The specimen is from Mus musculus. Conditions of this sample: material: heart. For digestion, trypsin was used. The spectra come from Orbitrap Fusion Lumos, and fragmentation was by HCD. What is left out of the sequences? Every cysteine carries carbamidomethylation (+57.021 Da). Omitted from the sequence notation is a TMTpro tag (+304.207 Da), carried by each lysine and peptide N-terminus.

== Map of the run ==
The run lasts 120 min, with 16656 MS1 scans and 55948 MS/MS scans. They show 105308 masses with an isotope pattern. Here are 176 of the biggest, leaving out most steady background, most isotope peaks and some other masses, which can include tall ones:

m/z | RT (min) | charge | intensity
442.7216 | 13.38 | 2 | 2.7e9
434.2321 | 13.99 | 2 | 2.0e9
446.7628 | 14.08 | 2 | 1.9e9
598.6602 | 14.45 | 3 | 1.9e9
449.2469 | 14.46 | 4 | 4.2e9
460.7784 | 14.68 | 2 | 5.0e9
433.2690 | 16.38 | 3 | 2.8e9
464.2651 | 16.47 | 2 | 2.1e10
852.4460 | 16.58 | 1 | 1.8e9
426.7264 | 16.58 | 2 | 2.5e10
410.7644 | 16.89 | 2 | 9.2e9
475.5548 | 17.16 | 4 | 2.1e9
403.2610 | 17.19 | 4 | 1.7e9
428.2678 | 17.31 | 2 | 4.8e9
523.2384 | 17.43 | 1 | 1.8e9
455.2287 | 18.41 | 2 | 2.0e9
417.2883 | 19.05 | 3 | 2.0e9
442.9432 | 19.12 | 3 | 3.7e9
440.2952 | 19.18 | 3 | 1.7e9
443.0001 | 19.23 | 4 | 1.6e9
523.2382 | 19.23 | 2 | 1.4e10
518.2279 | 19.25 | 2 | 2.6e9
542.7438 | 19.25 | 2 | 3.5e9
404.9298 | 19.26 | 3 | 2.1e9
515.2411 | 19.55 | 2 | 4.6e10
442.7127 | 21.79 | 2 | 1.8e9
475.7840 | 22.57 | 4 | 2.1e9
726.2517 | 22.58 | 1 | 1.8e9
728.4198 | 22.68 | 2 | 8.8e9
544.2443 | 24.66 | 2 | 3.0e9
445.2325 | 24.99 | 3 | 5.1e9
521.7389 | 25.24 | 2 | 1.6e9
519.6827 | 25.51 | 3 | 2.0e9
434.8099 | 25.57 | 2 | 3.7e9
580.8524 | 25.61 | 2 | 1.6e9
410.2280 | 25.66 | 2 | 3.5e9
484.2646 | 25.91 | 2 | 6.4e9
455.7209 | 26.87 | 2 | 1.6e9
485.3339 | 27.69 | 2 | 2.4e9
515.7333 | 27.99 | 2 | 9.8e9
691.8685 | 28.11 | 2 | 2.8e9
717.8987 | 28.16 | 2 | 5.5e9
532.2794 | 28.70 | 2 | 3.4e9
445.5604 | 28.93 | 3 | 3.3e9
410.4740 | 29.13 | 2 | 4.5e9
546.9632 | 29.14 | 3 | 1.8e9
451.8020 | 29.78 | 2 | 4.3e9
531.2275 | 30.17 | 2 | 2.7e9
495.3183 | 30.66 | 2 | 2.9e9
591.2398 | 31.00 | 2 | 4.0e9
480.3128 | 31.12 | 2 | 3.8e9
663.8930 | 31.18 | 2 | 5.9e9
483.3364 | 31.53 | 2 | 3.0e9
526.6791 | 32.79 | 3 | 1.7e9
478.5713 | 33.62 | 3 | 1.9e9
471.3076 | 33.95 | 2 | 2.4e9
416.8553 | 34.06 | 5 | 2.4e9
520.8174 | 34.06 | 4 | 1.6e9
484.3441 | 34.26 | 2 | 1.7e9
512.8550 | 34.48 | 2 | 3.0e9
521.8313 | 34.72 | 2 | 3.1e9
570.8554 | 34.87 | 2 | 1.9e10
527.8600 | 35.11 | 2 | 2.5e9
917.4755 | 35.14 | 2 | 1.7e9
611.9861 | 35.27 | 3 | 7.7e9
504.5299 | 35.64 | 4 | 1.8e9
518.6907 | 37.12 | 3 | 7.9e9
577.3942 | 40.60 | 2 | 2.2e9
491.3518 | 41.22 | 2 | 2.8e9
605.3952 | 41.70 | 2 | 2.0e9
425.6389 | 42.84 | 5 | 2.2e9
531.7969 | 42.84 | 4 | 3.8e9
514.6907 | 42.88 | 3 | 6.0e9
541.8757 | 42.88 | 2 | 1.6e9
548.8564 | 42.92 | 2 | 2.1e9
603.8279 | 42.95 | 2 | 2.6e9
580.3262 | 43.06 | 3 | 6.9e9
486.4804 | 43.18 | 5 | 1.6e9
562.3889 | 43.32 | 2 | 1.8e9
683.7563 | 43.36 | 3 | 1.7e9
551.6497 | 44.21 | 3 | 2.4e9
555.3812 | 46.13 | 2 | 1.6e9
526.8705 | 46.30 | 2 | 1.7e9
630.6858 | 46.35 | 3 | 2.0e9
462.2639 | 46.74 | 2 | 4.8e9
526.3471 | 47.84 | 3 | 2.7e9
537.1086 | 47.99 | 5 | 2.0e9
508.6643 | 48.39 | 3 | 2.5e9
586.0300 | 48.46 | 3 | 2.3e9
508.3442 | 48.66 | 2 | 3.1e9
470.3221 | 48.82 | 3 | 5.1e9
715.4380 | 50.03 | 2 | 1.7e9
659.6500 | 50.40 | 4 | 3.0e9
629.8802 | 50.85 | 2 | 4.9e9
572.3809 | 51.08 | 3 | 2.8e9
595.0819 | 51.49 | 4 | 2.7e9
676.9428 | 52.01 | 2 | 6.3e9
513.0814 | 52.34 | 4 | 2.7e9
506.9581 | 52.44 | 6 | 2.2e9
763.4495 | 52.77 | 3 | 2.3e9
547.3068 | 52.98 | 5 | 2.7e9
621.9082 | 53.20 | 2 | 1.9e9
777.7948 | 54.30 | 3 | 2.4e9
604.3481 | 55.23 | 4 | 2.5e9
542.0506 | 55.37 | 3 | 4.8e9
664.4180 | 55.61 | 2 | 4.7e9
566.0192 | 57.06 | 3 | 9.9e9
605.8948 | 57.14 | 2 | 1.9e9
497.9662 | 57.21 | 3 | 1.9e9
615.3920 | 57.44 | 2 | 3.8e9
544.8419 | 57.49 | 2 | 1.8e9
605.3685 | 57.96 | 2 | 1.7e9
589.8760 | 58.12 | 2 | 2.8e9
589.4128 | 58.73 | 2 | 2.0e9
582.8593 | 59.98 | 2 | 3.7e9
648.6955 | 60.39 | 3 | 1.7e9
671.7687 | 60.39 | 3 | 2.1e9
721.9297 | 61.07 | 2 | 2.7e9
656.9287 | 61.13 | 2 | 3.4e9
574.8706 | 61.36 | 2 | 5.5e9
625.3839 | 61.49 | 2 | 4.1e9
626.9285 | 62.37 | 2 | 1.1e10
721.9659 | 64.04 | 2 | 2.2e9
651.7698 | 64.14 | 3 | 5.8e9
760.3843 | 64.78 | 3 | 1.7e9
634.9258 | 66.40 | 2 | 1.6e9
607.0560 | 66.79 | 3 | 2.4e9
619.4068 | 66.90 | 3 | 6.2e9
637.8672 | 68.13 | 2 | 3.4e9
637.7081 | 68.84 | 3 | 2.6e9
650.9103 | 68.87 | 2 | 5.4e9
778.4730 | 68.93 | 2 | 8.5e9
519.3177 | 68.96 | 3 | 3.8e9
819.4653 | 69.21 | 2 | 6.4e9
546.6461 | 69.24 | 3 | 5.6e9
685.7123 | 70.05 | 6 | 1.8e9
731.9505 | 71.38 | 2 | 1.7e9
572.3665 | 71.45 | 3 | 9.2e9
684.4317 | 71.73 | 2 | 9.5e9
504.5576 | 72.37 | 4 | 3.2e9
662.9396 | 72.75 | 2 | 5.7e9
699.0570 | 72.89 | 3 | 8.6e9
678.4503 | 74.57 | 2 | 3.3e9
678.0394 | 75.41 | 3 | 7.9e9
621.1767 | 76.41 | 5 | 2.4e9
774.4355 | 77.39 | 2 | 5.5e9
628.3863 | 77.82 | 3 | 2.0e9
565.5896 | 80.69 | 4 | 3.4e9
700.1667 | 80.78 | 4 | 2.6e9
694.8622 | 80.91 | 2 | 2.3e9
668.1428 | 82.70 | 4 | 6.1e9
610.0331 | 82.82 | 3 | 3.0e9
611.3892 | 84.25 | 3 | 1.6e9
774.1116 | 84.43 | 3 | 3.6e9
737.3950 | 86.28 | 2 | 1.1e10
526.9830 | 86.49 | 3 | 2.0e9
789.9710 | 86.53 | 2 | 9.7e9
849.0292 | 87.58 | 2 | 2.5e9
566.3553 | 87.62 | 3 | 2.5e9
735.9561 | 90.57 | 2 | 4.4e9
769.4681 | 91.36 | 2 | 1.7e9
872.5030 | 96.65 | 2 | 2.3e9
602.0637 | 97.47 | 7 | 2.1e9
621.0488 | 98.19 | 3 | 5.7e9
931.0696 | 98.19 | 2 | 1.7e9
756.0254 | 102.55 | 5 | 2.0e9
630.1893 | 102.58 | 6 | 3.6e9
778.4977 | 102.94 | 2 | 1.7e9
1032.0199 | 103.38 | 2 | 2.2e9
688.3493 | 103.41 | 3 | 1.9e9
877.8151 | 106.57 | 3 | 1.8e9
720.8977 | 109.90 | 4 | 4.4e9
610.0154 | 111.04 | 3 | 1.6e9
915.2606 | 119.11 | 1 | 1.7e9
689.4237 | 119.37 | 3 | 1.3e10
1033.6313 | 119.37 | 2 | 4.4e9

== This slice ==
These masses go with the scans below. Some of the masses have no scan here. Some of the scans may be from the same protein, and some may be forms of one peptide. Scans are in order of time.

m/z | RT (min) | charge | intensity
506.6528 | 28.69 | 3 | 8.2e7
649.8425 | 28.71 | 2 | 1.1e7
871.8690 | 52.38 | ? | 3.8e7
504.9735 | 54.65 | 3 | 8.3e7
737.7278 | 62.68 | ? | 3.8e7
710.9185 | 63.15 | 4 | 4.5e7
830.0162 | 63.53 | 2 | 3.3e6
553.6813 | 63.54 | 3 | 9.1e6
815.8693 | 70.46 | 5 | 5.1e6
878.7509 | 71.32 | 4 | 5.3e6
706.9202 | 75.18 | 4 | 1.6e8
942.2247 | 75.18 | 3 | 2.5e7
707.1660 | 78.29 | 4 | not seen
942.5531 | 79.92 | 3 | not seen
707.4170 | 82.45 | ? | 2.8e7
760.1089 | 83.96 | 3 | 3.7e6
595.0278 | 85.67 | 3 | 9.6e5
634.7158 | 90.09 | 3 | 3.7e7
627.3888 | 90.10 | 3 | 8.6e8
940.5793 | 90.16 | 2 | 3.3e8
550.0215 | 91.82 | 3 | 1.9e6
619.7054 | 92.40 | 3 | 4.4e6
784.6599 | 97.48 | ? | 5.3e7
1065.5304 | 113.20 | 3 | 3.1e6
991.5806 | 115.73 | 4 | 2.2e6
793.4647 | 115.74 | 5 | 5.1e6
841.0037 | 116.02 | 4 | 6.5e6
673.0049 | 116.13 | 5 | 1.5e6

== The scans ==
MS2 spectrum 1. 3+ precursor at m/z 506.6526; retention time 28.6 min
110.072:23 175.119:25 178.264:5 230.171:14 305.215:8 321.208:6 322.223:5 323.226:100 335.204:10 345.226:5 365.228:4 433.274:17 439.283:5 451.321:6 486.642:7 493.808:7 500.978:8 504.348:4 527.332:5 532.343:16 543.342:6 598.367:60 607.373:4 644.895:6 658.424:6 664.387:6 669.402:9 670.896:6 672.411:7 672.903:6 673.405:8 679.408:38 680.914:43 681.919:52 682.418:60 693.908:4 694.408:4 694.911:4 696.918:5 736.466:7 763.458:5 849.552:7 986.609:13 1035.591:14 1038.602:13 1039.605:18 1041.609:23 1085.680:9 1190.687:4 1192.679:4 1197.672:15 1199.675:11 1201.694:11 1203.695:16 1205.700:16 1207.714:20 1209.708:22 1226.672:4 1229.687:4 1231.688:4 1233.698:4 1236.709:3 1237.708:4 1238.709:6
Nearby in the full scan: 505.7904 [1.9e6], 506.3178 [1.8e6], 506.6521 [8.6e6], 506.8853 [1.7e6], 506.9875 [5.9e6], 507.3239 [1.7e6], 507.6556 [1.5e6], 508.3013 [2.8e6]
Assigned peaks:
| m/z | ion |
|---|---|
| 451.321 | y1 +K |
| 736.466 | y3 +ER |
| 849.552 | y4 +L |
| 986.609 | y5 +H |
| 493.808 | y5^2+ |
| 532.343 | b3 +GGL |
| 669.402 | b4 +H |
| 335.204 | b4^2+ |
| 504.348 | a3 |
| 500.978 | p-NH3^3+ |
| 110.072 | imm. H |
| 305.215 | cleaved tag |
Assignment: GGLHLERK - 0.50

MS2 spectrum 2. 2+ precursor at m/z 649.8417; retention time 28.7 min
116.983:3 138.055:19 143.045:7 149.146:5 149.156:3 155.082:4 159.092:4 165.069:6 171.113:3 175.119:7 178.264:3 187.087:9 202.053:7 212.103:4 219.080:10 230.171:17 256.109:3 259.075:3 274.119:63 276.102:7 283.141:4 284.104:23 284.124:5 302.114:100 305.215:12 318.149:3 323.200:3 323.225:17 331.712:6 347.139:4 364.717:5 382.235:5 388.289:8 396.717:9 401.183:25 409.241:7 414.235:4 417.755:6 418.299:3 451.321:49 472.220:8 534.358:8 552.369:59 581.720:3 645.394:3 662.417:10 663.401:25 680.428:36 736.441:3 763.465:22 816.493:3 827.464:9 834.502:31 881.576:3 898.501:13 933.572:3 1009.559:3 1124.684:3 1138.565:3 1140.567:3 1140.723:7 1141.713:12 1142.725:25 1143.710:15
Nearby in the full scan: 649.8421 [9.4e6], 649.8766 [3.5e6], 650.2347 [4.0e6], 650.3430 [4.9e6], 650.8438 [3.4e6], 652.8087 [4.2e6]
Assigned peaks: no assignments
Assignment: not identified

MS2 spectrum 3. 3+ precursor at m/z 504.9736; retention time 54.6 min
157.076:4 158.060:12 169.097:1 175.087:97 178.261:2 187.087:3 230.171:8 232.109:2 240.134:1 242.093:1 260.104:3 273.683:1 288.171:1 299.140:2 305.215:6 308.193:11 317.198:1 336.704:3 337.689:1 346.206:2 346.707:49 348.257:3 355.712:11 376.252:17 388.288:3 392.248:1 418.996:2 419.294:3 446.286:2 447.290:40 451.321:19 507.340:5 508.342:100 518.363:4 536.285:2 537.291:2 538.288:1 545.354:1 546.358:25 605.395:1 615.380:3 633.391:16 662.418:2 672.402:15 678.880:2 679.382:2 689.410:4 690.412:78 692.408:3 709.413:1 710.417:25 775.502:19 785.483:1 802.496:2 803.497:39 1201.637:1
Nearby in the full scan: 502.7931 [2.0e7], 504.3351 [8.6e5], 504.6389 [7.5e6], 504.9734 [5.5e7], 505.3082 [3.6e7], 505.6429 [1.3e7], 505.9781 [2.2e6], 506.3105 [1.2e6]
Assigned peaks: no assignments
Assignment: not identified

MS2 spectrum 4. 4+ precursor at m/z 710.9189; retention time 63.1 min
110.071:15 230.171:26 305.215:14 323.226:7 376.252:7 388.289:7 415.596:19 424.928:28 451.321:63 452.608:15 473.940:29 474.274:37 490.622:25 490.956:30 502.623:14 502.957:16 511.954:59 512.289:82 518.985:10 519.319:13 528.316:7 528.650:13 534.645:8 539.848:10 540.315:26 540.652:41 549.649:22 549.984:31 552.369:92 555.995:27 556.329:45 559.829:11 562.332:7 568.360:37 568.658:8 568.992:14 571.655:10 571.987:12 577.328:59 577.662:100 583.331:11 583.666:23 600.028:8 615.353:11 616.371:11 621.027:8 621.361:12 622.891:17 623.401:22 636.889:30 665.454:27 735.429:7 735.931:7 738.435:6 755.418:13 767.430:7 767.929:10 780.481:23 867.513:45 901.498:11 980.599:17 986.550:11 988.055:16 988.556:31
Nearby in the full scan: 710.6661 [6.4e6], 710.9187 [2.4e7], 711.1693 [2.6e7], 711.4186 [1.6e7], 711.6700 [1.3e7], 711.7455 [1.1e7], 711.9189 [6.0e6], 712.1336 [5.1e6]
Assigned peaks:
| m/z | ion |
|---|---|
| 451.321 | y1 +K |
| 552.369 | y2 +T |
| 665.454 | y3 +I |
| 780.481 | y4 +D |
| 867.513 | y5 +S |
| 980.599 | y6 +L |
| 539.848 | b5^2+ |
| 568.360 | b6^2+ +G |
| 636.889 | b7^2+ +H |
| 424.928 | b7^3+ |
| 473.940 | b8^3+ +M[Oxidation] |
| 767.430 | b9^2+ +N |
| 511.954 | b9^3+ |
| 549.649 | b10^3+ +I |
| 583.331 | b11^3+ +T |
| 621.027 | b12^3+ +L |
| 986.550 | y16-H2O^2+ |
| 110.071 | imm. H |
| 305.215 | cleaved tag |
| 474.274 | b8^3+ 13C |
| 512.289 | b9^3+ 13C |
| 549.984 | b10^3+ 13C |
| 583.666 | b11^3+ 13C |
| 621.361 | b12^3+ 13C |
| 767.929 | b9^2+ 13C |
Assignment: KNGGLGHM[Oxidation]NITLLSDITK - 0.99

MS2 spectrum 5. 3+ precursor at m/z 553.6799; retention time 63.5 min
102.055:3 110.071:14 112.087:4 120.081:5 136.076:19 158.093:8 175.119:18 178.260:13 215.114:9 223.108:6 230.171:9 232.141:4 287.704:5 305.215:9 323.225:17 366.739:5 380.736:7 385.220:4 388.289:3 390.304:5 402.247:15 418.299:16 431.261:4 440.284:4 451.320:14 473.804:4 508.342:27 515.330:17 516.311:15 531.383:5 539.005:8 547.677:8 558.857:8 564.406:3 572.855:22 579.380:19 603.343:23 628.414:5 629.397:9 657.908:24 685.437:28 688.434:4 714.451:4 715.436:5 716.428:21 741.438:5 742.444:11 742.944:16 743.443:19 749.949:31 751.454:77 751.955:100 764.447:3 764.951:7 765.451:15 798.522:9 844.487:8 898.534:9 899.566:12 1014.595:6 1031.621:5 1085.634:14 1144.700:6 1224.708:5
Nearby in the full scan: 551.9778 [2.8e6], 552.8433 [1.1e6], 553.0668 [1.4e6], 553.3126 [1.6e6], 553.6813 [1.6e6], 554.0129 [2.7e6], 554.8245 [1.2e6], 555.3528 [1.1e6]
Assigned peaks:
| m/z | ion |
|---|---|
| 175.119 | y1 +R |
| 232.141 | y2 +G |
| 402.247 | y4 +GL |
| 515.330 | y5 +I |
| 628.414 | y6 +I |
| 685.437 | y7 +G |
| 798.522 | y8 +L |
| 899.566 | y9 +T |
| 1085.634 | y11 +GE |
| 418.299 | b1 +I |
| 287.704 | b2^2+ +R |
| 380.736 | b4^2+ +GE |
| 431.261 | b5^2+ +T |
| 1031.621 | b7 +LG |
| 516.311 | b7^2+ |
| 1144.700 | b8 +I |
| 572.855 | b8^2+ |
| 629.397 | b9^2+ +I |
| 657.908 | b10^2+ +G |
| 714.451 | b11^2+ +L |
| 158.093 | y1-NH3 |
| 215.114 | y2-NH3 |
| 385.220 | y4-NH3 |
| 1224.708 | y12-NH3 |
| 743.443 | b4-NH3 |
| 844.487 | b5-NH3 |
| 1014.595 | b7-NH3 |
| 390.304 | a1 |
| 547.677 | p-H2O^3+ |
| 102.055 | imm. E |
| 112.087 | imm. R-NH3 |
| 305.215 | cleaved tag |
Assignment: IRGETLGIIGLGR - 0.99

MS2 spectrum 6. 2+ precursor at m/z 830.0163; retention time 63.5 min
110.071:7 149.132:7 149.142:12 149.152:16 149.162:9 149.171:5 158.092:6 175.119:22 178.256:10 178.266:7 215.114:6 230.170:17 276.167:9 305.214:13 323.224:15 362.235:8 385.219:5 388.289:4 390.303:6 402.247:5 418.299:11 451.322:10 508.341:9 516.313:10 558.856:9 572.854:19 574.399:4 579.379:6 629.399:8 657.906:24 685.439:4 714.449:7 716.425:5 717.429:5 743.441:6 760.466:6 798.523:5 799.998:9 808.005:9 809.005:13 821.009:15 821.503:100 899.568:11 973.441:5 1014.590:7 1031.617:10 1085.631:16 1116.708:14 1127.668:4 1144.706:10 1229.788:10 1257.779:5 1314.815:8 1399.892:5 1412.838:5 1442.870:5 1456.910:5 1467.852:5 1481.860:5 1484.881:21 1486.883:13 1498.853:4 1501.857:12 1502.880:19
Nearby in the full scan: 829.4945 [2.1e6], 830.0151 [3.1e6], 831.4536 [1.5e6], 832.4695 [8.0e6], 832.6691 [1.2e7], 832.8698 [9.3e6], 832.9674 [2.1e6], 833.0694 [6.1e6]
Same neutral mass as scan 5, at another charge and at about the same time. Shared peaks include scan 5's b10^2+, b11^2+, y1, y4, y7, y8, y9 and y11.
Assigned peaks:
| m/z | ion |
|---|---|
| 175.119 | y1 +R |
| 402.247 | y4 +GLG |
| 685.439 | y7 +GII |
| 798.523 | y8 +L |
| 899.568 | y9 +T |
| 1085.631 | y11 +GE |
| 418.299 | b1 +I |
| 574.399 | b2 +R |
| 760.466 | b4 +GE |
| 1031.617 | b7 +TLG |
| 516.313 | b7^2+ |
| 1144.706 | b8 +I |
| 572.854 | b8^2+ |
| 1257.779 | b9 +I |
| 629.399 | b9^2+ |
| 1314.815 | b10 +G |
| 657.906 | b10^2+ |
| 714.449 | b11^2+ +L |
| 158.092 | y1-NH3 |
| 215.114 | y2-NH3 |
| 385.219 | y4-NH3 |
| 743.441 | b4-NH3 |
| 1014.590 | b7-NH3 |
| 1127.668 | b8-NH3 |
| 390.303 | a1 |
| 1116.708 | a8 |
| 1229.788 | a9 |
| 821.009 | p-H2O^2+ |
| 821.503 | p-NH3^2+ |
| 305.214 | cleaved tag |
Assignment: IRGETLGIIGLGR - 0.99

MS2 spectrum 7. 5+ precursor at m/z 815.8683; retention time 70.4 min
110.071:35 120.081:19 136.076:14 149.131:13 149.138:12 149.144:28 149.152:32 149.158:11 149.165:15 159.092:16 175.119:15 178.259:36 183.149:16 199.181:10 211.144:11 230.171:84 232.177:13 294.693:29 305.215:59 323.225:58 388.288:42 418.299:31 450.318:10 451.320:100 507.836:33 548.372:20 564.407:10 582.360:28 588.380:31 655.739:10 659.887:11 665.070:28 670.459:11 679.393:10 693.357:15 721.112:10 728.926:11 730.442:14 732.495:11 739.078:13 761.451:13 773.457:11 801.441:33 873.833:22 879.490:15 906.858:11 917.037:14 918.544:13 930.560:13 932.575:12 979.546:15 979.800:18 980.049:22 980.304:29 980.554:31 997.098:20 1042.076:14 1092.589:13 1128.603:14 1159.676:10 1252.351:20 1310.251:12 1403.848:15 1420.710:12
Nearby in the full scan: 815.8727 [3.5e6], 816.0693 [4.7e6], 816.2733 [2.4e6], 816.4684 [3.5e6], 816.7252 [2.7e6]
Assigned peaks:
| m/z | ion |
|---|---|
| 451.320 | y1 +K |
| 582.360 | y2 +M |
| 507.836 | y3^2+ +K |
| 679.393 | y6^2+ +NND |
| 728.926 | y7^2+ +V |
| 879.490 | y10^2+ +TAE |
| 1042.076 | y13^2+ +PVE |
| 418.299 | b1 +I |
| 659.887 | b9^2+ |
| 932.575 | b11^2+ +LK |
| 997.098 | b12^2+ +E |
| 665.070 | b12^3+ |
| 730.442 | b14^3+ +PV |
| 1159.676 | b15^2+ +E |
| 773.457 | b15^3+ |
| 1310.251 | b18^2+ +TAE |
| 873.833 | b18^3+ |
| 906.858 | b19^3+ +V |
| 670.459 | b3-NH3 |
| 120.081 | imm. F |
| 305.215 | cleaved tag |
Assignment: ILRPGGCLFLKEPVETAEVNNDKMK - 0.90

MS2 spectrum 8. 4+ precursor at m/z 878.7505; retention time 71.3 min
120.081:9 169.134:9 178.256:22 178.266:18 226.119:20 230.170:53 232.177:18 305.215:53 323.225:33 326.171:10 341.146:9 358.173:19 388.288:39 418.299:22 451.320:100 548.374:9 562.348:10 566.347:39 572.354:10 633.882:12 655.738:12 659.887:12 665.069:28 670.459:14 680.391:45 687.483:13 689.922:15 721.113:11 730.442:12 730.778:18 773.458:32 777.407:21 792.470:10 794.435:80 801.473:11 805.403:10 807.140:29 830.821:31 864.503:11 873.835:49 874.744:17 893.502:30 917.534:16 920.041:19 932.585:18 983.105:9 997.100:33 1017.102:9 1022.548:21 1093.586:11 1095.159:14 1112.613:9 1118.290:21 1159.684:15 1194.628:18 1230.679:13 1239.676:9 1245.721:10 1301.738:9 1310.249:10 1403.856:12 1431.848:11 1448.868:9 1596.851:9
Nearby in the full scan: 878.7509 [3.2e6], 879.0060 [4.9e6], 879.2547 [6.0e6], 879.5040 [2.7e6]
Relative to scan 7, this peptide measures about 563.33 Da lighter. The peaks in common include scan 7's b12^2+, b12^3+, b14^3+, b15^2+, b15^3+, b18^2+, b18^3+ and y1.
Assigned peaks:
| m/z | ion |
|---|---|
| 451.320 | y1 +K |
| 566.347 | y2 +D |
| 680.391 | y3 +N |
| 794.435 | y4 +N |
| 893.502 | y5 +V |
| 1022.548 | y6 +E |
| 1093.586 | y7 +A |
| 1194.628 | y8 +T |
| 418.299 | b1 +I |
| 687.483 | b3 +LR |
| 659.887 | b9^2+ |
| 1431.848 | b10 +L |
| 932.585 | b11^2+ +K |
| 997.100 | b12^2+ +E |
| 665.069 | b12^3+ |
| 1095.159 | b14^2+ +PV |
| 730.442 | b14^3+ |
| 1159.684 | b15^2+ +E |
| 773.458 | b15^3+ |
| 807.140 | b16^3+ +T |
| 1245.721 | b17^2+ +A |
| 830.821 | b17^3+ |
| 1310.249 | b18^2+ +E |
| 873.835 | b18^3+ |
| 777.407 | y4-NH3 |
| 670.459 | b3-NH3 |
| 1301.738 | b9-NH3 |
| 1403.856 | a10 |
| 326.171 | int EPV |
| 120.081 | imm. F |
| 305.215 | cleaved tag |
| 730.778 | b14^3+ 13C |
Assignment: ILRPGGCLFLKEPVETAEVNNDK - 0.99

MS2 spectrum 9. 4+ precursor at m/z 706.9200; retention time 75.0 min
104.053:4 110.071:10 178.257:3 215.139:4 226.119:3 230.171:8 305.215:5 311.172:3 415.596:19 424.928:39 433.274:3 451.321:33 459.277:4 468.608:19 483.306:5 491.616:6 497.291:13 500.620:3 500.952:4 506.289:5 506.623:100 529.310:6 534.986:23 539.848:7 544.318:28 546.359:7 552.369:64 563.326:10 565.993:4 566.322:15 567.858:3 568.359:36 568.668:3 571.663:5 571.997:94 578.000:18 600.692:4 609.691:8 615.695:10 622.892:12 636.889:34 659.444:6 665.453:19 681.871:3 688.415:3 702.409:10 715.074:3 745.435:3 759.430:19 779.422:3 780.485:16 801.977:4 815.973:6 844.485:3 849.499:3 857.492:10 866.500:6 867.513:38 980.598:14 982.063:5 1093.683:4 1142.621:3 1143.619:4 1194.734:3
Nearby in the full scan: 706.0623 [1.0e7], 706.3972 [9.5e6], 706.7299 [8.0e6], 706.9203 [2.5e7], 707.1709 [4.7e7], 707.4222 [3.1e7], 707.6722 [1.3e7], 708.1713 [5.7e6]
Relative to scan 4, the neutral mass is about 16.00 Da lighter. The peaks in common include that scan's b7^2+, b7^3+, y1, y2, y3, y4, y5 and y6. Moved by the same mass, divided by the ion's charge: that scan's b8^3+ to 468.608, b9^2+ to 759.430, b9^3+ to 506.623, b10^3+ to 544.318, b11^3+ to 578.000.
Assigned peaks:
| m/z | ion |
|---|---|
| 451.321 | y1 +K |
| 552.369 | y2 +T |
| 665.453 | y3 +I |
| 780.485 | y4 +D |
| 867.513 | y5 +S |
| 980.598 | y6 +L |
| 1093.683 | y7 +L |
| 1194.734 | y8 +T |
| 483.306 | b4^2+ |
| 539.848 | b5^2+ +L |
| 568.359 | b6^2+ +G |
| 636.889 | b7^2+ +H |
| 424.928 | b7^3+ |
| 702.409 | b8^2+ +M |
| 468.608 | b8^3+ |
| 759.430 | b9^2+ +N |
| 506.623 | b9^3+ |
| 815.973 | b10^2+ +I |
| 544.318 | b10^3+ |
| 866.500 | b11^2+ +T |
| 578.000 | b11^3+ |
| 615.695 | b12^3+ +L |
| 849.499 | y5-H2O |
| 857.492 | b11-H2O^2+ |
| 215.139 | int IT |
| 104.053 | imm. M |
| 110.071 | imm. H |
| 305.215 | cleaved tag |
Assignment: KNGGLGHMNITLLSDITK - 0.99

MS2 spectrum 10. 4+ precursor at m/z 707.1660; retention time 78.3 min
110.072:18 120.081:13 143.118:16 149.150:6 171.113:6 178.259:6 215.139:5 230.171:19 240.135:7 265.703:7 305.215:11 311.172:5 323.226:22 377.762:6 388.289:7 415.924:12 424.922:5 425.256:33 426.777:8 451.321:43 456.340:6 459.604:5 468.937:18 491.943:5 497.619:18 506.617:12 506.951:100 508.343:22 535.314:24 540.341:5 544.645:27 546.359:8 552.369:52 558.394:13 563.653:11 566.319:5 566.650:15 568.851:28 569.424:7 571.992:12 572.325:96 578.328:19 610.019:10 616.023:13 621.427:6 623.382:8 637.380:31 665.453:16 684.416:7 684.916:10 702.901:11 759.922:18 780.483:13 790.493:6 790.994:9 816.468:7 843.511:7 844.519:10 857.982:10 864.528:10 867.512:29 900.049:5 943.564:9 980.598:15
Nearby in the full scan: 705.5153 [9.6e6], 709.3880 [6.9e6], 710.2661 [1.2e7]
Against scan 9, the neutral mass is about 0.98 Da heavier. Shared peaks include that scan's y1, y2, y3, y4, y5 and y6. Shifted by that mass, divided by the ion's charge: scan 9's b5^2+ to 540.341, b6^2+ to 568.851, b7^2+ to 637.380, b7^3+ to 425.256, b8^2+ to 702.901.
Assigned peaks:
| m/z | ion |
|---|---|
| 451.321 | y1 +K |
| 552.369 | y2 +T |
| 665.453 | y3 +I |
| 780.483 | y4 +D |
| 867.512 | y5 +S |
| 980.598 | y6 +L |
| 426.777 | b2^2+ +KN[Deamidated] |
| 540.341 | b5^2+ +GGL |
| 568.851 | b6^2+ +G |
| 637.380 | b7^2+ +H |
| 425.256 | b7^3+ |
| 702.901 | b8^2+ +M |
| 468.937 | b8^3+ |
| 759.922 | b9^2+ +N |
| 506.951 | b9^3+ |
| 816.468 | b10^2+ +I |
| 544.645 | b10^3+ |
| 578.328 | b11^3+ +T |
| 616.023 | b12^3+ +L |
| 857.982 | b11-H2O^2+ |
| 143.118 | int GL-CO |
| 171.113 | int GL |
| 215.139 | int IT |
| 110.072 | imm. H |
| 305.215 | cleaved tag |
Assignment: KN[Deamidated]GGLGHMNITLLSDITK - 0.98

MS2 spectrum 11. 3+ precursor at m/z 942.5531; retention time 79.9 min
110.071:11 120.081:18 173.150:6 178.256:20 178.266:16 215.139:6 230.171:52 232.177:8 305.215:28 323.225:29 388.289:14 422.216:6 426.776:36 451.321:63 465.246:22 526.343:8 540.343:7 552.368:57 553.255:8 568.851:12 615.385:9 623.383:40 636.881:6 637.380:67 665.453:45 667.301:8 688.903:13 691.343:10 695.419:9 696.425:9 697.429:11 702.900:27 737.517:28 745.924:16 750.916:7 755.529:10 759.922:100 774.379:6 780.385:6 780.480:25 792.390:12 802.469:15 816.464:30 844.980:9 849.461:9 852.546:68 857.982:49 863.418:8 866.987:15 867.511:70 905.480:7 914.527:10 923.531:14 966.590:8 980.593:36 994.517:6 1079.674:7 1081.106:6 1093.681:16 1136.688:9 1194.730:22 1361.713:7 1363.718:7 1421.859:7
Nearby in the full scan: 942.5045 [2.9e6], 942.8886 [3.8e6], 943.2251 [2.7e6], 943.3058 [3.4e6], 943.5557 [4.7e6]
The same neutral mass as scan 10, in a different charge state, but 2 min later. Recurring here: that scan's b9^2+, b10^2+, y1, y2, y3, y4, y5 and y6.
Assigned peaks:
| m/z | ion |
|---|---|
| 451.321 | y1 +K |
| 552.368 | y2 +T |
| 665.453 | y3 +I |
| 780.480 | y4 +D |
| 867.511 | y5 +S |
| 980.593 | y6 +L |
| 1093.681 | y7 +L |
| 1194.730 | y8 +T |
| 1421.859 | y10 +NI |
| 737.517 | b1 +K |
| 852.546 | b2 +N[Deamidated] |
| 426.776 | b2^2+ |
| 966.590 | b4 +GG |
| 1079.674 | b5 +L |
| 540.343 | b5^2+ |
| 1136.688 | b6 +G |
| 568.851 | b6^2+ |
| 637.380 | b7^2+ +H |
| 702.900 | b8^2+ +M |
| 759.922 | b9^2+ +N |
| 816.464 | b10^2+ +I |
| 866.987 | b11^2+ +T |
| 923.531 | b12^2+ +L |
| 1081.106 | b15^2+ +LSD |
| 750.916 | b9-H2O^2+ |
| 857.982 | b11-H2O^2+ |
| 914.527 | b12-H2O^2+ |
| 215.139 | int IT |
| 110.071 | imm. H |
| 305.215 | cleaved tag |
Assignment: KN[Deamidated]GGLGHMNITLLSDITK - 0.99

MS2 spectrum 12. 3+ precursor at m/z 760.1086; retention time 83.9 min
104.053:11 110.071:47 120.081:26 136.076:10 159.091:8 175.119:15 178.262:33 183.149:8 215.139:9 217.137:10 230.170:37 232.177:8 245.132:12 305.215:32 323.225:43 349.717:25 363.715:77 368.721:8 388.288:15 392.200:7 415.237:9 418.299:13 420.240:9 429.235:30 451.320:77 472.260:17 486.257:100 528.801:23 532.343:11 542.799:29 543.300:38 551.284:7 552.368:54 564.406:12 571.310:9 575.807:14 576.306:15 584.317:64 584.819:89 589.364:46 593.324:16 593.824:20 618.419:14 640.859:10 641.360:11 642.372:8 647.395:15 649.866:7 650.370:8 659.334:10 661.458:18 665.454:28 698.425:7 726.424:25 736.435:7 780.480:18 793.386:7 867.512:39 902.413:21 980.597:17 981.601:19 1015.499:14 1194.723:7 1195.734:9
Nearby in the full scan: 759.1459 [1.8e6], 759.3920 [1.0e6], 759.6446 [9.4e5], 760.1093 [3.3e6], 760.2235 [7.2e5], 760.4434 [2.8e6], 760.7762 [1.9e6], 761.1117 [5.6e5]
Compared with scan 9, the neutral mass is about 546.35 Da lighter. The peaks in common include that scan's y1, y2, y3, y4, y5, y6 and y8. Shifted by that mass, divided by the ion's charge: scan 9's b7^2+ to 363.715 (b5^2+ here), b8^2+ to 429.235 (b6^2+ here), b9^2+ to 486.257 (b7^2+ here), b10^2+ to 542.799 (b8^2+ here), b11^2+ to 593.324 (b9^2+ here).
Assigned peaks:
| m/z | ion |
|---|---|
| 451.320 | y1 +K |
| 552.368 | y2 +T |
| 665.454 | y3 +I |
| 780.480 | y4 +D |
| 867.512 | y5 +S |
| 980.597 | y6 +L |
| 1194.723 | y8 +TL |
| 532.343 | b3 +GGL |
| 589.364 | b4 +G |
| 726.424 | b5 +H |
| 363.715 | b5^2+ |
| 429.235 | b6^2+ +M |
| 486.257 | b7^2+ +N |
| 542.799 | b8^2+ +I |
| 593.324 | b9^2+ +T |
| 649.866 | b10^2+ +L |
| 584.317 | b9-H2O^2+ |
| 640.859 | b10-H2O^2+ |
| 698.425 | a5 |
| 215.139 | int IT |
| 104.053 | imm. M |
| 110.071 | imm. H |
| 305.215 | cleaved tag |
| 543.300 | b8^2+ 13C |
| 584.819 | b9-H2O^2+ 13C |
| 593.824 | b9^2+ 13C |
| 641.360 | b10-H2O^2+ 13C |
| 650.370 | b10^2+ 13C |
| 981.601 | y6 13C |
| 1195.734 | y8 13C |
Assignment: GGLGHMNITLLSDITK - 0.99

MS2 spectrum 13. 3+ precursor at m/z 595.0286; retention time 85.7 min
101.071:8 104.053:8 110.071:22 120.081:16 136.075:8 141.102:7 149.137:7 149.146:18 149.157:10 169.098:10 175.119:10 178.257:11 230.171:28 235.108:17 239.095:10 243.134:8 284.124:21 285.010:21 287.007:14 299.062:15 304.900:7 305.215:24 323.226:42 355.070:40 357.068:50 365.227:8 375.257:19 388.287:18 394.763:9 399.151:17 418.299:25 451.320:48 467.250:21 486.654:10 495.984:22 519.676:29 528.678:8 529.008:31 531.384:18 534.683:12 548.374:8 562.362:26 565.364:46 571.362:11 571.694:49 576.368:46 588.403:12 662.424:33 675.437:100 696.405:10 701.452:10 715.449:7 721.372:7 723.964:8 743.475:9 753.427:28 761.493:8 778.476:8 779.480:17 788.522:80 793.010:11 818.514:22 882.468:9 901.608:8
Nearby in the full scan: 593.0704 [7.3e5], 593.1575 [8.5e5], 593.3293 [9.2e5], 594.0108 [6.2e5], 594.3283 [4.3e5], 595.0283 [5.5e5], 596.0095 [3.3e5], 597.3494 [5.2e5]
Assigned peaks:
| m/z | ion |
|---|---|
| 451.320 | y1 +K |
| 565.364 | y2 +N |
| 696.405 | y3 +M |
| 753.427 | y4 +G |
| 882.468 | y5 +E |
| 418.299 | b1 +I |
| 576.368 | b3 +SA |
| 675.437 | b4 +V |
| 788.522 | b5 +L |
| 901.608 | b6 +L |
| 548.374 | a3 |
| 104.053 | imm. M |
| 305.215 | cleaved tag |
Assignment: ISAVLLEGMNK - 0.99

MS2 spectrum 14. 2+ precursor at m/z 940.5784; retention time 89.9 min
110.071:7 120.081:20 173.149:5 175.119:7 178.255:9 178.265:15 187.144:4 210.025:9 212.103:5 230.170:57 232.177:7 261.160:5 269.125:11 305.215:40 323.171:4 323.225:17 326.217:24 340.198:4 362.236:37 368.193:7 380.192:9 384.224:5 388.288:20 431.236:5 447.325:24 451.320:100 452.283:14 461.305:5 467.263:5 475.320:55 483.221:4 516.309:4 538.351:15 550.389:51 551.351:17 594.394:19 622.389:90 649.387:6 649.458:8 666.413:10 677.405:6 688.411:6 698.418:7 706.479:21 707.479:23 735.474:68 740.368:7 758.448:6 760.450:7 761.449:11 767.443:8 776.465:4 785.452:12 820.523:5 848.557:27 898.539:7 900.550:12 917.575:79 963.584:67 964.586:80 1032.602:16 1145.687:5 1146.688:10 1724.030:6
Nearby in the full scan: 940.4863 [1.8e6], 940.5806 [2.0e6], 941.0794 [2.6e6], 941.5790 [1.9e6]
Assigned peaks:
| m/z | ion |
|---|---|
| 451.320 | y1 +K |
| 550.389 | y2 +V |
| 649.458 | y3 +V |
| 706.479 | y4 +G |
| 820.523 | y5 +N |
| 917.575 | y6 +P |
| 1032.602 | y7 +D |
| 1145.687 | y8 +I |
| 362.236 | b1 +G |
| 475.320 | b2 +L |
| 622.389 | b3 +F |
| 735.474 | b4 +I |
| 848.557 | b5 +I |
| 963.584 | b6 +D |
| 900.550 | y6-NH3 |
| 447.325 | a2 |
| 594.394 | a3 |
| 707.479 | a4 |
| 212.103 | int PN |
| 261.160 | int LF |
| 269.125 | int PNG |
| 368.193 | int PNGV |
| 467.263 | int PNGVV |
| 120.081 | imm. F |
| 305.215 | cleaved tag |
| 964.586 | b6 13C |
Assignment: GLFIIDPNGVVK - 0.99

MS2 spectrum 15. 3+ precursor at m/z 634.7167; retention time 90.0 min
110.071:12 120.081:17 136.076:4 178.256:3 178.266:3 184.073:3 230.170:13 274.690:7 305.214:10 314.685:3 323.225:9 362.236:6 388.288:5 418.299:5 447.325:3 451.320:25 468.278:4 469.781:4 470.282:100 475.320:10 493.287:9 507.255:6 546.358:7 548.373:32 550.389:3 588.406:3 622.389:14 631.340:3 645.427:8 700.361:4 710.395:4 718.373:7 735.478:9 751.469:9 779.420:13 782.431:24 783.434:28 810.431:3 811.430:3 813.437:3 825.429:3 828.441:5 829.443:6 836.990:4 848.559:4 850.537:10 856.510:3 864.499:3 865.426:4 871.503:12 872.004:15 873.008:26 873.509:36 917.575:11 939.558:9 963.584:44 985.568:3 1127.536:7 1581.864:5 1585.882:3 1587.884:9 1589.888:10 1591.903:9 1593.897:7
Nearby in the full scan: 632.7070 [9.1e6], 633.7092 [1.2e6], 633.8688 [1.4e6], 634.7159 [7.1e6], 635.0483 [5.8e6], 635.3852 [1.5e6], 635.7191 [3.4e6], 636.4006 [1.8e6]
Compared with scan 14, this peptide measures about 21.99 Da heavier. The peaks in common include scan 14's b1, b2, b3, b4, b5, y1, y2 and y6. Moved by the same mass: that scan's b6 to 985.568.
Assigned peaks:
| m/z | ion |
|---|---|
| 451.320 | y1 +K |
| 550.389 | y2 +V |
| 917.575 | y6 |
| 362.236 | b1 +G |
| 475.320 | b2 +L |
| 622.389 | b3 +F |
| 735.478 | b4 +I |
| 848.559 | b5 +I |
| 985.568 | b6 +D[Cation:Na] |
| 447.325 | a2 |
| 120.081 | imm. F |
| 305.214 | cleaved tag |
Assignment: GLFIIDPNGVVK with a sodium ion in place of a proton (+21.982 Da); the site is not settled - 0.90

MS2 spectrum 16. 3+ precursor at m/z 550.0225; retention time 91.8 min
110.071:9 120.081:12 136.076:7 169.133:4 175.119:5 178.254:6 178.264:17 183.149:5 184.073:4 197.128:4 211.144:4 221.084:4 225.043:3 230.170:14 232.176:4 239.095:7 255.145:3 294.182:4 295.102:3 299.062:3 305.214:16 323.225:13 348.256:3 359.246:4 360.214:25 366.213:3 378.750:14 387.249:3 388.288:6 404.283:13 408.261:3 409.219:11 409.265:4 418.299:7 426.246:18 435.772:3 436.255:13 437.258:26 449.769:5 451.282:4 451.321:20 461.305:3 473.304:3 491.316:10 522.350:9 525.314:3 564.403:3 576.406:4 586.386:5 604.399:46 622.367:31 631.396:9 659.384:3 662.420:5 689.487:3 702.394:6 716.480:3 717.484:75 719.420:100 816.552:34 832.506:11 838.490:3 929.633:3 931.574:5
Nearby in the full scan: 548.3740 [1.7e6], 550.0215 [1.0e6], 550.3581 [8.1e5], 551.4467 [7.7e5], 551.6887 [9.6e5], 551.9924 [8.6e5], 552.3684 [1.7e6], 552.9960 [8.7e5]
Assigned peaks:
| m/z | ion |
|---|---|
| 175.119 | y1 +R |
| 426.246 | y4 +PGP |
| 525.314 | y5 +V |
| 622.367 | y6 +P |
| 719.420 | y7 +P |
| 360.214 | y7^2+ |
| 832.506 | y8 +L |
| 931.574 | y9 +V |
| 404.283 | b1 +V |
| 491.316 | b2 +S |
| 604.399 | b3 +L |
| 717.484 | b4 +L |
| 816.552 | b5 +V |
| 929.633 | b6 +L |
| 255.145 | y2-NH3 |
| 409.219 | y4-NH3 |
| 702.394 | y7-NH3 |
| 473.304 | b2-H2O |
| 586.386 | b3-H2O |
| 576.406 | a3 |
| 689.487 | a4 |
| 169.133 | int PV-CO |
| 183.149 | int LP-CO |
| 197.128 | int PV |
| 211.144 | int LP |
| 294.182 | int PPV |
| 305.214 | cleaved tag |
Assignment: VSLLVLPPVPGPR - 0.99

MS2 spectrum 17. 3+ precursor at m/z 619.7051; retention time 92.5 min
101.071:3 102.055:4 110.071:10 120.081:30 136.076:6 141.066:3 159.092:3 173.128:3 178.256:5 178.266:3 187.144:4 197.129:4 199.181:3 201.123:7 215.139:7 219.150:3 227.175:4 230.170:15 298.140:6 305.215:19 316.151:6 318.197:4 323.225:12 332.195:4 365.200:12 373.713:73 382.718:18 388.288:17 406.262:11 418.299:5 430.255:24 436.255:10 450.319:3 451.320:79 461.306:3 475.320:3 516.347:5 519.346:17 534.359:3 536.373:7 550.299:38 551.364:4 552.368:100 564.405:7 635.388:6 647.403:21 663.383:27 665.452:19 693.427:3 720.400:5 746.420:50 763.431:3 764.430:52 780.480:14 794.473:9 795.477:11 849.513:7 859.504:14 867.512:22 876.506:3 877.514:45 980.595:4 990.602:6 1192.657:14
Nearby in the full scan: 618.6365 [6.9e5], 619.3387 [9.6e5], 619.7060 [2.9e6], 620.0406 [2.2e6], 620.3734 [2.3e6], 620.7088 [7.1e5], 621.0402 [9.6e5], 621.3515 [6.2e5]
Relative to scan 12, this peptide measures about 421.21 Da lighter. The peaks in common include that scan's y1, y2, y3, y4, y5 and y6.
Assigned peaks:
| m/z | ion |
|---|---|
| 451.320 | y1 +K |
| 552.368 | y2 +T |
| 665.452 | y3 +I |
| 780.480 | y4 +D |
| 867.512 | y5 +S |
| 980.595 | y6 +L |
| 436.255 | b1 +M |
| 550.299 | b2 +N |
| 663.383 | b3 +I |
| 764.430 | b4 +T |
| 877.514 | b5 +L |
| 990.602 | b6 +L |
| 1192.657 | b8 +SD |
| 534.359 | y2-H2O |
| 746.420 | b4-H2O |
| 859.504 | b5-H2O |
| 635.388 | a3 |
| 173.128 | int LS-CO |
| 187.144 | int IT-CO |
| 197.129 | int IT-H2O |
| 199.181 | int LL-CO |
| 201.123 | int LS |
| 215.139 | int IT |
| 227.175 | int LL |
| 298.140 | int LSD-H2O |
| 316.151 | int LSD |
| 305.215 | cleaved tag |
Assignment: MNITLLSDITK - 0.99

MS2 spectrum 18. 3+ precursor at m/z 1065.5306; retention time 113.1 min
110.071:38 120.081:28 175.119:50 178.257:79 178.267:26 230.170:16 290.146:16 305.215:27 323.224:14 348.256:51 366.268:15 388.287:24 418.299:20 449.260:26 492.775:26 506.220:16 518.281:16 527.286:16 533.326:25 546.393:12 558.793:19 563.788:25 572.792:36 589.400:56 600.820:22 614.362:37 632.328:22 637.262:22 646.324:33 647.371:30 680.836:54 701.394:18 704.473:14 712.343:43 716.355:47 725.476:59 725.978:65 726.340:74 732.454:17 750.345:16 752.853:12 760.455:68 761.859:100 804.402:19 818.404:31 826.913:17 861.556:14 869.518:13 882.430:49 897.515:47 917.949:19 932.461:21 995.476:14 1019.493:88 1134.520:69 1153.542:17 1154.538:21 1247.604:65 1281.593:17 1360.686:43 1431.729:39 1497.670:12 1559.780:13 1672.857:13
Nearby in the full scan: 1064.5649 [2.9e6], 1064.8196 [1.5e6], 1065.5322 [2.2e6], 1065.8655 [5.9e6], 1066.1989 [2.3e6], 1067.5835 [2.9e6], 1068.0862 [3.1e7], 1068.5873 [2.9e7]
Assigned peaks:
| m/z | ion |
|---|---|
| 175.119 | y1 +R |
| 614.362 | y6 |
| 701.394 | y7 +S |
| 932.461 | y9 +CA |
| 1019.493 | y10 +S |
| 1134.520 | y11 +D |
| 1247.604 | y12 +I |
| 1360.686 | y13 +L |
| 1431.729 | y14 +A |
| 1559.780 | y15 +Q |
| 1672.857 | y16 +L |
| 418.299 | b1 +L |
| 533.326 | b2 +D |
| 647.371 | b3 +N |
| 760.455 | b4 +L |
| 897.515 | b5 +H |
| 449.260 | b5^2+ |
| 492.775 | b6^2+ +S |
| 572.792 | b7^2+ +C |
| 646.324 | b8^2+ +F |
| 726.340 | b9^2+ +C |
| 761.859 | b10^2+ +A |
| 818.404 | b11^2+ +L |
| 882.430 | b12^2+ +Q |
| 917.949 | b13^2+ +A |
| 563.788 | b7-H2O^2+ |
| 752.853 | b10-H2O^2+ |
| 732.454 | a4 |
| 869.518 | a5 |
| 110.071 | imm. H |
| 120.081 | imm. F |
| 305.215 | cleaved tag |
Assignment: LDNLHSCFCALQALIDSCASPASLAR - 0.99

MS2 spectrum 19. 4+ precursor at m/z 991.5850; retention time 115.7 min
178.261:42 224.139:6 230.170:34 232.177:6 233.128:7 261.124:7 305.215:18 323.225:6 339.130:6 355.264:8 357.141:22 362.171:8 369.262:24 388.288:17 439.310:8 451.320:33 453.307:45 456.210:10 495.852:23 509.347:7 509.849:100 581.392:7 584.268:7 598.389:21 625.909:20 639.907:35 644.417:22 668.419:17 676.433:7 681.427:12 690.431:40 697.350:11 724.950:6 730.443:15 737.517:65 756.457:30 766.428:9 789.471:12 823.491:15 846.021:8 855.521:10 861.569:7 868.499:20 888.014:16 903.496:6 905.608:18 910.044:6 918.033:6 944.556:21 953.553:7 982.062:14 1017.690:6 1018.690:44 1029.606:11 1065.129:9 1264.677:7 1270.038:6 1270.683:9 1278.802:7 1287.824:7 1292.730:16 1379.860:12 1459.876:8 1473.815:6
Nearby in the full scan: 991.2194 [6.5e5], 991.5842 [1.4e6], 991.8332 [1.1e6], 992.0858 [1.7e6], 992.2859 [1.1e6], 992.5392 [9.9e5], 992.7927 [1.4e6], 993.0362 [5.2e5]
Assigned peaks:
| m/z | ion |
|---|---|
| 451.320 | y1 +K |
| 598.389 | y2 +F |
| 756.457 | y4 +SA |
| 855.521 | y5 +V |
| 1287.824 | y6 +K |
| 644.417 | y6^2+ |
| 1459.876 | y8 +GD |
| 730.443 | y8^2+ |
| 823.491 | y10^2+ +SV |
| 888.014 | y11^2+ +E |
| 944.556 | y12^2+ +I |
| 1029.606 | y14^2+ +GI |
| 1065.129 | y15^2+ +A |
| 1292.730 | y20^2+ |
| 737.517 | b1 +K |
| 369.262 | b1^2+ |
| 905.608 | b3 +PA |
| 453.307 | b3^2+ |
| 1018.690 | b4 +L |
| 509.849 | b4^2+ |
| 1278.802 | b6 +PY |
| 639.907 | b6^2+ |
| 1379.860 | b7 +T |
| 690.431 | b7^2+ |
| 868.499 | b11^2+ |
| 918.033 | b12^2+ +V |
| 953.553 | b13^2+ +A |
| 982.062 | b14^2+ +G |
| 681.427 | b7-H2O^2+ |
| 233.128 | int PY-CO |
| 261.124 | int PY |
| 357.141 | int PGSD |
| 362.171 | int PYT |
| 456.210 | int PGSDV |
| 305.215 | cleaved tag |
Assignment: KPALPYTPGSDVAGIIESVGDKVSAFK - 0.99

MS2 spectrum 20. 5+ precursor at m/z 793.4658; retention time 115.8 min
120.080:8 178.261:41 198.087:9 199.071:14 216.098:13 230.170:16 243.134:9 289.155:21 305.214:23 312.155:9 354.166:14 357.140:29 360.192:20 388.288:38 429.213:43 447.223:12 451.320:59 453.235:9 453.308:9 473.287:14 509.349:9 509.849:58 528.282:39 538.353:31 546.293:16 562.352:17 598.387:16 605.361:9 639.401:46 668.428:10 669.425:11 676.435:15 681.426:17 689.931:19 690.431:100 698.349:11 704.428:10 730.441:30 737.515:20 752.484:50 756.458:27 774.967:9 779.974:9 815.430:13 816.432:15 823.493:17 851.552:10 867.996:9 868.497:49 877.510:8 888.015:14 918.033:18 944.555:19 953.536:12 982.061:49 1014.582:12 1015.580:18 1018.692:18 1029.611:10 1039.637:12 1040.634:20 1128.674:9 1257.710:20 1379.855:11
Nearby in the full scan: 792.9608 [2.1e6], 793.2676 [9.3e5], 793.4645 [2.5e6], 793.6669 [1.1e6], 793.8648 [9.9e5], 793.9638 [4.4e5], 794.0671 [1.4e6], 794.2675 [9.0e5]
Same neutral mass as scan 19, in a different charge state and at about the same time. Shared peaks include scan 19's y1, y2, y4, y8^2+, y10^2+, y11^2+, y12^2+ and y14^2+.
Assigned peaks:
| m/z | ion |
|---|---|
| 451.320 | y1 +K |
| 598.387 | y2 +F |
| 669.425 | y3 +A |
| 756.458 | y4 +S |
| 730.441 | y8^2+ |
| 779.974 | y9^2+ +V |
| 823.493 | y10^2+ +S |
| 888.015 | y11^2+ +E |
| 944.555 | y12^2+ +I |
| 1029.611 | y14^2+ +GI |
| 737.515 | b1 +K |
| 453.308 | b3^2+ +PA |
| 1018.692 | b4 +L |
| 509.849 | b4^2+ |
| 1379.855 | b7 +PYT |
| 690.431 | b7^2+ |
| 868.497 | b11^2+ |
| 918.033 | b12^2+ +V |
| 982.061 | b14^2+ +AG |
| 681.426 | b7-H2O^2+ |
| 243.134 | int IE |
| 357.140 | int PGSD |
| 605.361 | int GDK |
| 704.428 | int VGDK |
| 120.080 | imm. F |
| 305.214 | cleaved tag |
Assignment: KPALPYTPGSDVAGIIESVGDKVSAFK - 0.99

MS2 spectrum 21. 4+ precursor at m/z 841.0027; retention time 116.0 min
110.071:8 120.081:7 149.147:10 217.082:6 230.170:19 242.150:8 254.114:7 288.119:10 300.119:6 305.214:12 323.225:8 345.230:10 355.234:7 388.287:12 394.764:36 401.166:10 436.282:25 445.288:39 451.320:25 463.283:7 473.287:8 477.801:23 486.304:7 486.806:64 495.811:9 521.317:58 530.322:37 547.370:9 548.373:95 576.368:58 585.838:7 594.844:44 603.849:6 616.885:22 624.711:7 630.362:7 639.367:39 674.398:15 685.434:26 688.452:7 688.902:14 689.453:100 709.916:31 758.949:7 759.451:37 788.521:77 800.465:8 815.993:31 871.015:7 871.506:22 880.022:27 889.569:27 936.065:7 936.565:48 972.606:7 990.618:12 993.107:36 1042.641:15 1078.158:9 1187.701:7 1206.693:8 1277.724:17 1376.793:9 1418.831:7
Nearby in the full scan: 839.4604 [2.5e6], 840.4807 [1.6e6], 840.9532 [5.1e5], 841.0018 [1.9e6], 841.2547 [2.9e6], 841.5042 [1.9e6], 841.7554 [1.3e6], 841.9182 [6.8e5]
Assigned peaks:
| m/z | ion |
|---|---|
| 451.320 | y1 +K |
| 548.373 | y2 +P |
| 685.434 | y3 +H |
| 800.465 | y4 +D |
| 616.885 | y5^2+ +K |
| 674.398 | y6^2+ +D |
| 1418.831 | y7 +A |
| 709.916 | y7^2+ |
| 759.451 | y8^2+ +V |
| 815.993 | y9^2+ +L |
| 880.022 | y10^2+ +Q |
| 936.565 | y11^2+ +L |
| 624.711 | y11^3+ |
| 993.107 | y12^2+ +L |
| 1042.641 | y13^2+ +V |
| 1078.158 | y14^2+ +A |
| 463.283 | b2 +TG |
| 576.368 | b3 +I |
| 689.453 | b4 +I |
| 788.521 | b5 +V |
| 889.569 | b6 +T |
| 990.618 | b7 +T |
| 1206.693 | b9 +SE |
| 1277.724 | b10 +A |
| 1376.793 | b11 +V |
| 871.015 | y10-H2O^2+ |
| 871.506 | y10-NH3^2+ |
| 972.606 | b7-H2O |
| 217.082 | int SE |
| 242.150 | int LQ |
| 288.119 | int SEA |
| 355.234 | int LLQ |
| 110.071 | imm. H |
| 305.214 | cleaved tag |
Assignment: TGIIVTTSEAVLLQLVADKDHPK - 0.99

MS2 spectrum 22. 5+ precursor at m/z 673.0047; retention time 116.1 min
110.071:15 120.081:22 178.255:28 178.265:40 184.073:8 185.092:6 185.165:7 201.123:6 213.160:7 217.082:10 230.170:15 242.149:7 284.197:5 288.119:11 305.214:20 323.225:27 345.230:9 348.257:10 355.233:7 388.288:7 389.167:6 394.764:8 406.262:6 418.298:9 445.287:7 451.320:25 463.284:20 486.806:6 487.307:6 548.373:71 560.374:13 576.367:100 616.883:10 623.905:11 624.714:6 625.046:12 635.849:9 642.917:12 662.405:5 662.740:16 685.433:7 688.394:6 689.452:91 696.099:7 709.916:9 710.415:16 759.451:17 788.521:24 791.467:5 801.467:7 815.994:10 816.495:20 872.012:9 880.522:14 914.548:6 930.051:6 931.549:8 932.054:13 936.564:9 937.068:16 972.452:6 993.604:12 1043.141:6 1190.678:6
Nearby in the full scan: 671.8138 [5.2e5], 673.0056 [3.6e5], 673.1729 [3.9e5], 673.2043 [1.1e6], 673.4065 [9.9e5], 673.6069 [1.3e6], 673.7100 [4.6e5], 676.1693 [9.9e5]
Same neutral mass as scan 21, in a different charge state and at about the same time. Recurring here: that scan's y2, y3, y5^2+, y7^2+, y8^2+, y9^2+, y11^2+ and y11^3+.
Assigned peaks:
| m/z | ion |
|---|---|
| 451.320 | y1 +K |
| 548.373 | y2 +P |
| 685.433 | y3 +H |
| 616.883 | y5^2+ +KD |
| 709.916 | y7^2+ +AD |
| 759.451 | y8^2+ +V |
| 815.994 | y9^2+ +L |
| 936.564 | y11^2+ +LQ |
| 624.714 | y11^3+ |
| 662.405 | y12^3+ +L |
| 406.262 | b1 +T |
| 463.284 | b2 +G |
| 576.367 | b3 +I |
| 689.452 | b4 +I |
| 788.521 | b5 +V |
| 185.165 | int IV-CO |
| 201.123 | int VT |
| 213.160 | int IV |
| 217.082 | int SE |
| 242.149 | int LQ |
| 284.197 | int GII |
| 288.119 | int SEA |
| 355.233 | int LLQ |
| 389.167 | int TSEA |
| 110.071 | imm. H |
| 305.214 | cleaved tag |
| 625.046 | y11^3+ 13C |
| 710.415 | y7^2+ 13C |
| 937.068 | y11^2+ 13C |
Assignment: TGIIVTTSEAVLLQLVADKDHPK - 0.99

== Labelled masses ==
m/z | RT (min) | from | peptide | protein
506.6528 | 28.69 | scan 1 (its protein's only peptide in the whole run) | GGLHLERK (uncertain) | Uncharacterized protein (Q3V3X5), if the peptide is right (rests on one peptide)
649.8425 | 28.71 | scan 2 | unlabelled | -
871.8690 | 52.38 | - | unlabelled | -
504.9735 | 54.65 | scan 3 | unlabelled | -
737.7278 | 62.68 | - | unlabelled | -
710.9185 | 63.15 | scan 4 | KNGGLGHM[Oxidation]NITLLSDITK | Prdx3
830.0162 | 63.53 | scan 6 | IRGETLGIIGLGR | Ctbp1
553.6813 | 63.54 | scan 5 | IRGETLGIIGLGR | Ctbp1
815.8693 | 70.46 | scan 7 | ILRPGGCLFLKEPVETAEVNNDKMK | Ciapin1
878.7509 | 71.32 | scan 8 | ILRPGGCLFLKEPVETAEVNNDK | Ciapin1
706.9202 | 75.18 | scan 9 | KNGGLGHMNITLLSDITK | Prdx3
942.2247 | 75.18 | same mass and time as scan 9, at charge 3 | KNGGLGHMNITLLSDITK | Prdx3
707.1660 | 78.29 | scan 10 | KN[Deamidated]GGLGHMNITLLSDITK | Prdx3
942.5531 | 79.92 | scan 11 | KN[Deamidated]GGLGHMNITLLSDITK | Prdx3
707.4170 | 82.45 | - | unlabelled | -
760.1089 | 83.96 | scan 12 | GGLGHMNITLLSDITK | Prdx3
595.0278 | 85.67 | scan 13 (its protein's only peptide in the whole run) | ISAVLLEGMNK | Tcp11l2 (rests on one peptide)
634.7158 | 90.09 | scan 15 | GLFIIDPNGVVK + a sodium ion in place of a proton (+21.982 Da) (site open) | Prdx3
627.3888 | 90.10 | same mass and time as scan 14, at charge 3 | GLFIIDPNGVVK | Prdx3
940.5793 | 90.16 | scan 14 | GLFIIDPNGVVK | Prdx3
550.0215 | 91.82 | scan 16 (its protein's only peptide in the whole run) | VSLLVLPPVPGPR | Treml1 (rests on one peptide)
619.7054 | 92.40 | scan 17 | MNITLLSDITK | Prdx3
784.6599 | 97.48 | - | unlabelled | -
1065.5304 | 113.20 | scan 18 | LDNLHSCFCALQALIDSCASPASLAR | Dnpep
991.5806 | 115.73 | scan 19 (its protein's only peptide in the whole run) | KPALPYTPGSDVAGIIESVGDKVSAFK | Cryz (rests on one peptide)
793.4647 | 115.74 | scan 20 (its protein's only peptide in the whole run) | KPALPYTPGSDVAGIIESVGDKVSAFK | Cryz (rests on one peptide)
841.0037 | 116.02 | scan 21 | TGIIVTTSEAVLLQLVADKDHPK | Isoc1
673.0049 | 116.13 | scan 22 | TGIIVTTSEAVLLQLVADKDHPK | Isoc1

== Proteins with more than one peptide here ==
- Scans 4, 9, 10, 11, 12, 14, 15 and 17: 4 peptides of Thioredoxin-dependent peroxide reductase, mitochondrial (Prdx3, P20108). These scans cover residues 150-167 and 186-197 of its 257 residues.
- Scans 7 and 8: 2 peptides of Anamorsin (Ciapin1, Q8WTY4). These scans cover residues 86-110 of its 309 residues.